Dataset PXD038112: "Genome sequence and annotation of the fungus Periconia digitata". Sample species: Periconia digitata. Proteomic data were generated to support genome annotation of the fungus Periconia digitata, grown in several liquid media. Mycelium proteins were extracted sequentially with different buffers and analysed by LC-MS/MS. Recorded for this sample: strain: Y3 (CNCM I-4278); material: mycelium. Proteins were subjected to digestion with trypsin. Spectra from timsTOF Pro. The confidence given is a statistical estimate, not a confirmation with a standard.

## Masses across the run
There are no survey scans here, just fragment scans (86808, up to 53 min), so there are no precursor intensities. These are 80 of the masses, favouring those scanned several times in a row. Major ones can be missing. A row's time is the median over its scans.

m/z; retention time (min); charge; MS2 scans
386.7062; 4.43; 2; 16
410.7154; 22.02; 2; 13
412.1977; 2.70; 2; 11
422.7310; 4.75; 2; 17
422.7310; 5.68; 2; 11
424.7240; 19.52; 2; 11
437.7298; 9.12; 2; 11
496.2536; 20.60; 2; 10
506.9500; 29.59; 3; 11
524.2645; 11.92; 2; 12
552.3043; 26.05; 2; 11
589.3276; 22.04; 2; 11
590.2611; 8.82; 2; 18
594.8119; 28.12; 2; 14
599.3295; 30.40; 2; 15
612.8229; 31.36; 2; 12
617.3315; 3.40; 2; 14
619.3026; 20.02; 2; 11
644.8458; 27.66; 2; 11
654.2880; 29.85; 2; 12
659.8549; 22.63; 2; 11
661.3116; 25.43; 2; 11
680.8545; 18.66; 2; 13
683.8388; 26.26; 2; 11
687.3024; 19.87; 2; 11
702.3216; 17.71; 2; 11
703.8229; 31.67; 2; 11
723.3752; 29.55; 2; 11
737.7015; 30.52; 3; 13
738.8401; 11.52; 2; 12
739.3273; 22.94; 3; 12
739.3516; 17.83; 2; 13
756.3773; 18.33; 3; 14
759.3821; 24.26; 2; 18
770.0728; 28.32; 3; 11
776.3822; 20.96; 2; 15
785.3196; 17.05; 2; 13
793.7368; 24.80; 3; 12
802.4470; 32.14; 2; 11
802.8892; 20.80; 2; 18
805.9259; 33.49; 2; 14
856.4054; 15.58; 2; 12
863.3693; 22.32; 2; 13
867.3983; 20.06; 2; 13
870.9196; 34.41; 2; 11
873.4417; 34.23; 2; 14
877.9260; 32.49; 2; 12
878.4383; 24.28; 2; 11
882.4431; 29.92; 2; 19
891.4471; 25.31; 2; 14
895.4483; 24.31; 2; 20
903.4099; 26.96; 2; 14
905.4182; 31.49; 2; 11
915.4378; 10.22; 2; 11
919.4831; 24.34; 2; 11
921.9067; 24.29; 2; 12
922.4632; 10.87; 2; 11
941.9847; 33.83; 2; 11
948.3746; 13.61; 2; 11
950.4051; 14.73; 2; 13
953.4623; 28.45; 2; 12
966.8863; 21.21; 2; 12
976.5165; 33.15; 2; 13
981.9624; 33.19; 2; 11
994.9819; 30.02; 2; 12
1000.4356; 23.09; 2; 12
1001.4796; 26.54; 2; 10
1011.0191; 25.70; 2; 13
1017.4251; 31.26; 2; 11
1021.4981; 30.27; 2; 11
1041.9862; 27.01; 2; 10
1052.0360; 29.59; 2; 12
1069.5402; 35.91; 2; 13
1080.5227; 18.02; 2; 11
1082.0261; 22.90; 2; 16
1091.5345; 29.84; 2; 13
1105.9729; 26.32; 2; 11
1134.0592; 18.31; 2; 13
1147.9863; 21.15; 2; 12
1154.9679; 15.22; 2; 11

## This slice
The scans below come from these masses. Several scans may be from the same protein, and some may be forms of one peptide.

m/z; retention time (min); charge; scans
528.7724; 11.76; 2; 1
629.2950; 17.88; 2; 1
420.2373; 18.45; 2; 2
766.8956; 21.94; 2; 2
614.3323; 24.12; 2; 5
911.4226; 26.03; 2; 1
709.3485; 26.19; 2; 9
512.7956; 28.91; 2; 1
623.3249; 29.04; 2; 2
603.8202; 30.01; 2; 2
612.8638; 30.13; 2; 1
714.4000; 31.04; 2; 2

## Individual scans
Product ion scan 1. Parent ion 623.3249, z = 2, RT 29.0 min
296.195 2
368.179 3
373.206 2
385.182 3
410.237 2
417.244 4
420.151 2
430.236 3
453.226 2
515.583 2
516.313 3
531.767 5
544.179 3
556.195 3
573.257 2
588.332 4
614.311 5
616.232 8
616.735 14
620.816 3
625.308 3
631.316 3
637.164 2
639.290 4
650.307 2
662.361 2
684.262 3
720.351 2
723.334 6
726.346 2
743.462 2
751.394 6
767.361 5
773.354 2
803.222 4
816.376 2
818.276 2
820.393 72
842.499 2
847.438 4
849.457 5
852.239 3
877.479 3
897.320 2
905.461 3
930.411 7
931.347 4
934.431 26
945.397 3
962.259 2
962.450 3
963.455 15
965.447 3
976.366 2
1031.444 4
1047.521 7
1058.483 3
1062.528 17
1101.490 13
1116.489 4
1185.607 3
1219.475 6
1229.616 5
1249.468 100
What each peak is: 588.332 y5, 847.438 y7, 962.450 y8
Putative IDs: {"AIVDC(cam)VEQIAK": "90%"}

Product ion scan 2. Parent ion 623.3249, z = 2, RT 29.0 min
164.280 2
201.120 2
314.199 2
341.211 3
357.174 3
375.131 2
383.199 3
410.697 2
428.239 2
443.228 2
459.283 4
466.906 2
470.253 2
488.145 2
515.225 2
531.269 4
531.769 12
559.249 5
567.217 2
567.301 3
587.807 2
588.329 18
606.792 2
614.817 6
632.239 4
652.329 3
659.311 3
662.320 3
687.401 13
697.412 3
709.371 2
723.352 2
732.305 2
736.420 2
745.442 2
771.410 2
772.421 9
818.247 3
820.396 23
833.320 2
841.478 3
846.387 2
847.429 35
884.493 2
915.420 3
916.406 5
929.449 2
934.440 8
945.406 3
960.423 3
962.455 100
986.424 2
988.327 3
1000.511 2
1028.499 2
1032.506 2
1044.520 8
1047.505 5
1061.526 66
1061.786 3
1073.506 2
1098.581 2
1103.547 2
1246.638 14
Same precursor as scan 1 and at about the same time. The peaks in common include scan 1's y5, y7 and y8.
What each peak is: 459.283 y4, 588.329 y5, 687.401 y6, 847.429 y7, 962.455 y8, 1061.526 y9, 531.269 y9 2+, 587.807 y10 2+, 559.249 b5, 915.420 b8, 1028.499 b9, 201.120 y2-NH3, 1000.511 a9, 614.817 p-NH3 2+, 357.174 int. VEQ, 375.131 int. VDC(cam)
Putative IDs: {"AIVDC(cam)VEQIAK": "99%"}

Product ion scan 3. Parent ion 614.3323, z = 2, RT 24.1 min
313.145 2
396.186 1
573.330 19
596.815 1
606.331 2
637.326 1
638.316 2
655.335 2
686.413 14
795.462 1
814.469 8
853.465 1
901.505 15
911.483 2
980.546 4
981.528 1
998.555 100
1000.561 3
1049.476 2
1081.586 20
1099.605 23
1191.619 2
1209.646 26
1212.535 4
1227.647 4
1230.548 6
What each peak is: 573.330 y5, 686.413 y6, 814.469 y7, 901.505 y8, 998.555 y9, 1099.605 y10, 655.335 b7, 980.546 y9-H2O, 981.528 y9-NH3, 1081.586 y10-H2O, 396.186 b5-H2O, 637.326 b7-H2O, 313.145 int. PSQ
Putative IDs: {"GATPSQIGEVLR": "99%"}

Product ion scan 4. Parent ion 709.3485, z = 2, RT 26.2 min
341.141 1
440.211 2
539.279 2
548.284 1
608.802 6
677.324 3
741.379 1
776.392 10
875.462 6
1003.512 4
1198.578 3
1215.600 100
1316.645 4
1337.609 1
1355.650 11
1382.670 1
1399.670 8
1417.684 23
What each peak is: 548.284 y4, 677.324 y5, 776.392 y6, 875.462 y7, 1003.512 y8, 1215.600 y10, 1316.645 y11, 741.379 b7, 1198.578 y10-NH3, 1417.684 p, 341.141 int. PDQ, 440.211 int. PDQV, 539.279 int. PDQVV
Putative IDs: {"TTPDQVVEQIC(cam)K": "99%"}

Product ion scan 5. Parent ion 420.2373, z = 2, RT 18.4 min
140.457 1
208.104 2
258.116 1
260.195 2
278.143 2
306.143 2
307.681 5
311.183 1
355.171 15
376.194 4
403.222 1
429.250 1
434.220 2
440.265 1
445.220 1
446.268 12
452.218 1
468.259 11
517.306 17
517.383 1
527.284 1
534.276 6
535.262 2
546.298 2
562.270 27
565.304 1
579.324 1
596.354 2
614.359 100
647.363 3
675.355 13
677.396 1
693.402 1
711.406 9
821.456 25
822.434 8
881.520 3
What each peak is: 260.195 y2, 446.268 y3, 517.306 y4, 614.359 y5, 307.681 y5 2+, 711.406 y6, 429.250 y3-NH3, 208.104 b2-H2O, 306.143 b3-NH3, 376.194 b4-H2O, 562.270 b5-H2O, 675.355 b6-H2O, 355.171 int. PAW, 565.304 int. PPAWL
Putative IDs: {"QPPAWLK": "99%"}

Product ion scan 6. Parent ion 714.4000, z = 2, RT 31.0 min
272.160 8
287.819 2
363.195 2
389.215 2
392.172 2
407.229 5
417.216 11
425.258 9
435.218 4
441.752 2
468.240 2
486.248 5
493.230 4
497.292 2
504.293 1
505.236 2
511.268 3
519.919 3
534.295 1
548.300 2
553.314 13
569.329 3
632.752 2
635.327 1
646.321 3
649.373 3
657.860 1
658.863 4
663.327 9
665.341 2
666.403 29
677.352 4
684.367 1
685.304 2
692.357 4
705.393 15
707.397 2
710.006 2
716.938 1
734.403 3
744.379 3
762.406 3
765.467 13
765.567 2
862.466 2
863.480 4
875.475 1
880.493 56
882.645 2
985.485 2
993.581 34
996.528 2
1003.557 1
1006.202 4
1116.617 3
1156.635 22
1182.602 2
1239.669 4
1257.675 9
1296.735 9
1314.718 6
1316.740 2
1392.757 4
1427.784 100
What each peak is: 425.258 y3, 553.314 y4, 666.403 y5, 765.467 y6, 880.493 y7, 993.581 y8, 497.292 y8 2+, 1156.635 y9, 1257.675 y10, 1314.718 y11, 657.860 y11 2+, 272.160 b3, 435.218 b4, 548.300 b5, 663.327 b6, 762.406 b7, 875.475 b8, 1003.557 b9, 1116.617 b10, 649.373 y5-NH3, 862.466 y7-H2O, 863.480 y7-NH3, 1239.669 y10-H2O, 417.216 b4-H2O, 744.379 b7-H2O, 407.229 a4, 734.403 a7, 705.393 p-H2O 2+, 1427.784 p
Putative IDs: {"LGTYIDVLQIHR": "99%"}

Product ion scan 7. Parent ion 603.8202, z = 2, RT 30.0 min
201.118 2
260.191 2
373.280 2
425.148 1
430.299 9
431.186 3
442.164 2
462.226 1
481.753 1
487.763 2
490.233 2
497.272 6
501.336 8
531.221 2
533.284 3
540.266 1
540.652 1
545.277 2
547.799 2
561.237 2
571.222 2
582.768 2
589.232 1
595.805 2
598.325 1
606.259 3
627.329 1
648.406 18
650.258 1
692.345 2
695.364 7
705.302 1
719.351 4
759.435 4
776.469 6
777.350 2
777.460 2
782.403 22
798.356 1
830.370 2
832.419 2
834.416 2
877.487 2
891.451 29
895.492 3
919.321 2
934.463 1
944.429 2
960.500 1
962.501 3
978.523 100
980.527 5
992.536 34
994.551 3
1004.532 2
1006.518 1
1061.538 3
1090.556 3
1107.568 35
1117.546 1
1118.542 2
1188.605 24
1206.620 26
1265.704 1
What each peak is: 373.280 y3, 430.299 y4, 501.336 y5, 648.406 y6, 776.469 y7, 978.523 y9, 1107.568 y10, 777.350 b7, 759.435 y7-NH3, 960.500 y9-H2O, 1090.556 y10-NH3, 545.277 y10-H2O 2+
Putative IDs: {"VESDQFAGLLK": "99%"}

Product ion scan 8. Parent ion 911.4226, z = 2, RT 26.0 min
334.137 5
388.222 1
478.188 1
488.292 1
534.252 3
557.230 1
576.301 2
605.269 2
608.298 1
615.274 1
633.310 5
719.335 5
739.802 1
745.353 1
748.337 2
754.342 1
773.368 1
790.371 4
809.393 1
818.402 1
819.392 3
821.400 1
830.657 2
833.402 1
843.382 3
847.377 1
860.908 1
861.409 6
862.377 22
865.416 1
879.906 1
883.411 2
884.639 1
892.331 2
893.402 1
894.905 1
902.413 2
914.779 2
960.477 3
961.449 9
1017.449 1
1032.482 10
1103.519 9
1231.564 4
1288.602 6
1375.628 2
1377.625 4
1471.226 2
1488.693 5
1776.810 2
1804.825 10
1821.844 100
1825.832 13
What each peak is: 388.222 y3, 633.310 y6, 748.337 y7, 862.377 y8, 961.449 y9, 1032.482 y10, 1103.519 y11, 1231.564 y12, 1288.602 y13, 1375.628 y14, 1488.693 y15, 818.402 y16 2+, 334.137 b3, 534.252 b5, 719.335 b7, 790.371 b8, 861.409 b9, 960.477 b10, 809.393 y16-H2O 2+, 843.382 b9-H2O, 902.413 p-H2O 2+, 1821.844 p
Putative IDs: {"GEFLSGQAAVNDGGMVNR": "99%"}

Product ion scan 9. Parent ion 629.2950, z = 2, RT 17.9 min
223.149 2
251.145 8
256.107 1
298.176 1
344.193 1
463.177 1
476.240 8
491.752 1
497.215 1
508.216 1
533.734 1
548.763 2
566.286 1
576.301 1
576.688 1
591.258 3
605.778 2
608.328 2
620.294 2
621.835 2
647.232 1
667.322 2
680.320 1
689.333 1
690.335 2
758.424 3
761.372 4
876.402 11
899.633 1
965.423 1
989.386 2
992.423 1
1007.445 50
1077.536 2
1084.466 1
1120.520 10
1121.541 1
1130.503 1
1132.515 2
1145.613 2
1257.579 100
What each peak is: 476.240 y4, 690.335 y6, 761.372 y7, 876.402 y8, 1007.445 y9, 1120.520 y10, 251.145 b2, 497.215 b4, 667.322 b6, 344.193 y3-NH3, 620.294 p-H2O 2+, 1257.579 p
Putative IDs: {"HIMDAVDDSVR": "99%"}

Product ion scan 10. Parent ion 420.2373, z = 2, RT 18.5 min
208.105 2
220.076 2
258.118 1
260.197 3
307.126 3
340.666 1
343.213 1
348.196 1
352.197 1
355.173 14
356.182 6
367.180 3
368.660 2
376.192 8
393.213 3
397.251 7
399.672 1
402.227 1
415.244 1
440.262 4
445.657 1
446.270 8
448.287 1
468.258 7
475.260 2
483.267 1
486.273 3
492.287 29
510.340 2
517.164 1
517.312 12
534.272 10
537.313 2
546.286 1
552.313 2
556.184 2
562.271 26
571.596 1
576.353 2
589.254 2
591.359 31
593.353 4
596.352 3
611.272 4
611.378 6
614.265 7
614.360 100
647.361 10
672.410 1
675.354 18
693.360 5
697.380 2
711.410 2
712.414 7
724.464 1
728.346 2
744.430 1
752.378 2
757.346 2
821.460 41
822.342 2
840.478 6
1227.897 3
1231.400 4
Same precursor as scan 5 and at about the same time. The peaks in common include that scan's y2, y3, y4, y5 and y6.
What each peak is: 260.197 y2, 446.270 y3, 517.312 y4, 614.360 y5, 711.410 y6, 693.360 b6, 208.105 b2-H2O, 376.192 b4-H2O, 562.271 b5-H2O, 675.354 b6-H2O, 355.173 int. PAW, 468.258 int. PAWL
Putative IDs: {"QPPAWLK": "99%"}

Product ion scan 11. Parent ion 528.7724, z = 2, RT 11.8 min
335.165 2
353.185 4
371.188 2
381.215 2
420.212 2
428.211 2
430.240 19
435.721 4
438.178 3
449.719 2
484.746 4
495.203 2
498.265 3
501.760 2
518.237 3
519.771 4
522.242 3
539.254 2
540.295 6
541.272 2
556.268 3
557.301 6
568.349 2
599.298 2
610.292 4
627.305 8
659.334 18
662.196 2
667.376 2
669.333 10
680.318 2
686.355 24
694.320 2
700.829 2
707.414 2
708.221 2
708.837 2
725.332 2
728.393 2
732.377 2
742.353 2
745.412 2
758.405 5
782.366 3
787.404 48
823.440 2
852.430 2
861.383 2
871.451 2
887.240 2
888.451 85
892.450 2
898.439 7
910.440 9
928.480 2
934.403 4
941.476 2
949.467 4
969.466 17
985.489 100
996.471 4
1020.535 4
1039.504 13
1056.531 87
What each peak is: 430.240 y3, 686.355 y5, 787.404 y6, 888.451 y7, 985.489 y8, 371.188 b4, 627.305 b6, 910.440 b8, 541.272 y4-NH3, 669.333 y5-NH3, 335.165 y5-NH3 2+, 435.721 y7-H2O 2+, 484.746 y8-NH3 2+, 353.185 b4-H2O, 519.771 p-H2O 2+, 428.211 int. PTTQ, 556.268 int. PTTQQ
Putative IDs: {"APTTQQPWK": "99%"}

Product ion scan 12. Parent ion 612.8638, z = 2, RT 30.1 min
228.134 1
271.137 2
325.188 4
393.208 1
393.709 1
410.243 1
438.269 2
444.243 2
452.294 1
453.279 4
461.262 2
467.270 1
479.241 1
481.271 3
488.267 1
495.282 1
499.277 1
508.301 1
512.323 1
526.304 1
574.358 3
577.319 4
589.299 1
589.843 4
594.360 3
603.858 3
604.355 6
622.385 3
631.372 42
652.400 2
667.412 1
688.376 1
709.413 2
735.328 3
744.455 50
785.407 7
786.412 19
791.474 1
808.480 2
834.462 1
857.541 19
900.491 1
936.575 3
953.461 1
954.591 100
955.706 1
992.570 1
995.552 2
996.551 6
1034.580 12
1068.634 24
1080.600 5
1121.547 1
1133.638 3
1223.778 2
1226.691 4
What each peak is: 461.262 y4, 574.358 y5, 631.372 y6, 744.455 y7, 857.541 y8, 954.591 y9, 1068.634 y10, 271.137 b3, 481.271 b5, 594.360 b6, 444.243 y4-NH3, 936.575 y9-H2O, 526.304 y10-NH3 2+, 453.279 a5, 603.858 p-H2O 2+, 604.355 p-NH3 2+, 438.269 int. NPIL, 622.385 int. PILGLQ
Putative IDs: {"GVNPILGLQSVK": "99%"}

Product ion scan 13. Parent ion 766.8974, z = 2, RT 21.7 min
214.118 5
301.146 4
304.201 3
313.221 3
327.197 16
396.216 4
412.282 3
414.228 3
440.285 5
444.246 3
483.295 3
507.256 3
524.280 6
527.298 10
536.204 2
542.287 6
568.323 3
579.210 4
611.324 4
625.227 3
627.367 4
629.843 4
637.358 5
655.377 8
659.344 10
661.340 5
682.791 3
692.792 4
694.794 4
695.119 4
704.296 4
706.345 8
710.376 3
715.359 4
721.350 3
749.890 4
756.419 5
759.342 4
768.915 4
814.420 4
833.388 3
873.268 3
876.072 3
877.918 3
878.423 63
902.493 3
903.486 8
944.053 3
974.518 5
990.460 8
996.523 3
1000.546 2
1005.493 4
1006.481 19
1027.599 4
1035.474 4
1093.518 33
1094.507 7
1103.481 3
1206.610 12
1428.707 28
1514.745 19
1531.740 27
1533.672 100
What each peak is: no ion series assigned
Putative IDs: no confident match

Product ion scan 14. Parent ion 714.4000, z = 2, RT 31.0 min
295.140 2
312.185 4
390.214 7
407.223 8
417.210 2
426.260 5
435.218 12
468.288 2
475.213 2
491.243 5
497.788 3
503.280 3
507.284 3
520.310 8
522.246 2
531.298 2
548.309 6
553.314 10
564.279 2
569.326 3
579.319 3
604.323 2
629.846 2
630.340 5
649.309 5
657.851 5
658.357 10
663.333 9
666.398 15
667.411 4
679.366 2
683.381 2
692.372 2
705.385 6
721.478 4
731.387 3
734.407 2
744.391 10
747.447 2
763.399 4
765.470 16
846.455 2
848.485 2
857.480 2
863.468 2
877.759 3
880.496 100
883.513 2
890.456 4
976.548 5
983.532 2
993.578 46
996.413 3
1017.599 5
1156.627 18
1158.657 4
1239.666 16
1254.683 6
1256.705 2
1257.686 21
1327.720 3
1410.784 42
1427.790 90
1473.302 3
Same precursor as scan 6 and at about the same time. The peaks in common include that scan's y4, y5, y6, y7, y8, y9, y10 and y11 2+.
What each peak is: 553.314 y4, 666.398 y5, 765.470 y6, 880.496 y7, 993.578 y8, 1156.627 y9, 1257.686 y10, 657.851 y11 2+, 435.218 b4, 548.309 b5, 663.333 b6, 863.468 y7-NH3, 976.548 y8-NH3, 1239.666 y10-H2O, 417.210 b4-H2O, 744.391 b7-H2O, 857.480 b8-H2O, 407.223 a4, 520.310 a5, 705.385 p-H2O 2+, 1427.790 p, 491.243 int. YIDV
Putative IDs: {"LGTYIDVLQIHR": "99%"}

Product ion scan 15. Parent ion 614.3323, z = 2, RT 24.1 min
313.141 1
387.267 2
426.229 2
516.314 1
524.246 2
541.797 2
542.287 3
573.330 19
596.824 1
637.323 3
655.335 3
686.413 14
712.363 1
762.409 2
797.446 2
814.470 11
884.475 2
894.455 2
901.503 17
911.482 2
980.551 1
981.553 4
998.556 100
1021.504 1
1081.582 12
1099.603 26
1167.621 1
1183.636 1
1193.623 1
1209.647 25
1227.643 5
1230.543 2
The same precursor as scan 3 and at about the same time. Shared peaks include scan 3's b7, y5, y6, y7, y8, y9 and y10.
What each peak is: 387.267 y3, 516.314 y4, 573.330 y5, 686.413 y6, 814.470 y7, 901.503 y8, 998.556 y9, 1099.603 y10, 655.335 b7, 712.363 b8, 797.446 y7-NH3, 884.475 y8-NH3, 980.551 y9-H2O, 1081.582 y10-H2O, 541.797 y10-NH3 2+, 524.246 b6-H2O, 637.323 b7-H2O, 426.229 int. PSQI
Putative IDs: {"GATPSQIGEVLR": "99%"}

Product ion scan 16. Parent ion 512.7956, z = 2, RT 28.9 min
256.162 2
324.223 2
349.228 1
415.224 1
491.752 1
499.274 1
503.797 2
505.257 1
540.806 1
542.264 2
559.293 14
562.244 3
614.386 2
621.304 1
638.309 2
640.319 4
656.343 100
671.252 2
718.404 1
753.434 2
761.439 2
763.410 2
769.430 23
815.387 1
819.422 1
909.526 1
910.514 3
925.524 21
What each peak is: 559.293 y4, 656.343 y5, 769.430 y6, 925.524 y8, 256.162 b3, 542.264 y4-NH3, 503.797 p-H2O 2+
Putative IDs: {"VGVLPPTWR": "99%"}

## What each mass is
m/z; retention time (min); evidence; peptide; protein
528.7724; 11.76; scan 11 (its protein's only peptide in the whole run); APTTQQPWK; Uncharacterized protein (A0A9W4XVX6) (rests on one peptide)
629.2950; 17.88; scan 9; HIMDAVDDSVR; NADP-dependent oxidoreductase domain-containing protein (A0A9W4UP73)
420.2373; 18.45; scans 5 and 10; QPPAWLK; Small ribosomal subunit protein uS15 N-terminal domain-containing protein (A0A9W4XHH7)
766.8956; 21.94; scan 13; unknown; -
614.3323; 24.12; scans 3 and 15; GATPSQIGEVLR; Small ribosomal subunit protein uS15 N-terminal domain-containing protein (A0A9W4XHH7)
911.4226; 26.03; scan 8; GEFLSGQAAVNDGGMVNR; NADP-dependent oxidoreductase domain-containing protein (A0A9W4UP73)
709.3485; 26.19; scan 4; TTPDQVVEQIC(cam)K; Small ribosomal subunit protein uS15 N-terminal domain-containing protein (A0A9W4XHH7)
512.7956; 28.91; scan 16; VGVLPPTWR; Small ribosomal subunit protein uS15 N-terminal domain-containing protein (A0A9W4XHH7)
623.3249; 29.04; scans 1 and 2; AIVDC(cam)VEQIAK; NADP-dependent oxidoreductase domain-containing protein (A0A9W4UP73)
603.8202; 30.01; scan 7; VESDQFAGLLK; NADP-dependent oxidoreductase domain-containing protein (A0A9W4UP73)
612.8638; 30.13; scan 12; GVNPILGLQSVK; NADP-dependent oxidoreductase domain-containing protein (A0A9W4UP73)
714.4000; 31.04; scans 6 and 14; LGTYIDVLQIHR; NADP-dependent oxidoreductase domain-containing protein (A0A9W4UP73)

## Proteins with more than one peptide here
- Scans 1, 2, 6, 7, 8, 9, 12 and 14: 6 peptides of NADP-dependent oxidoreductase domain-containing protein (PDIGIT_LOCUS13549, A0A9W4UP73). These scans cover residues 115-132, 139-149, 151-162, 265-275, 281-291 and 309-320 of its 354 residues.
- Scans 3, 4, 5, 10, 15 and 16: 4 peptides of Small ribosomal subunit protein uS15 N-terminal domain-containing protein (PDIGIT_LOCUS1751, A0A9W4XHH7). These scans cover residues 21-39, 44-55 and 132-140 of its 151 residues.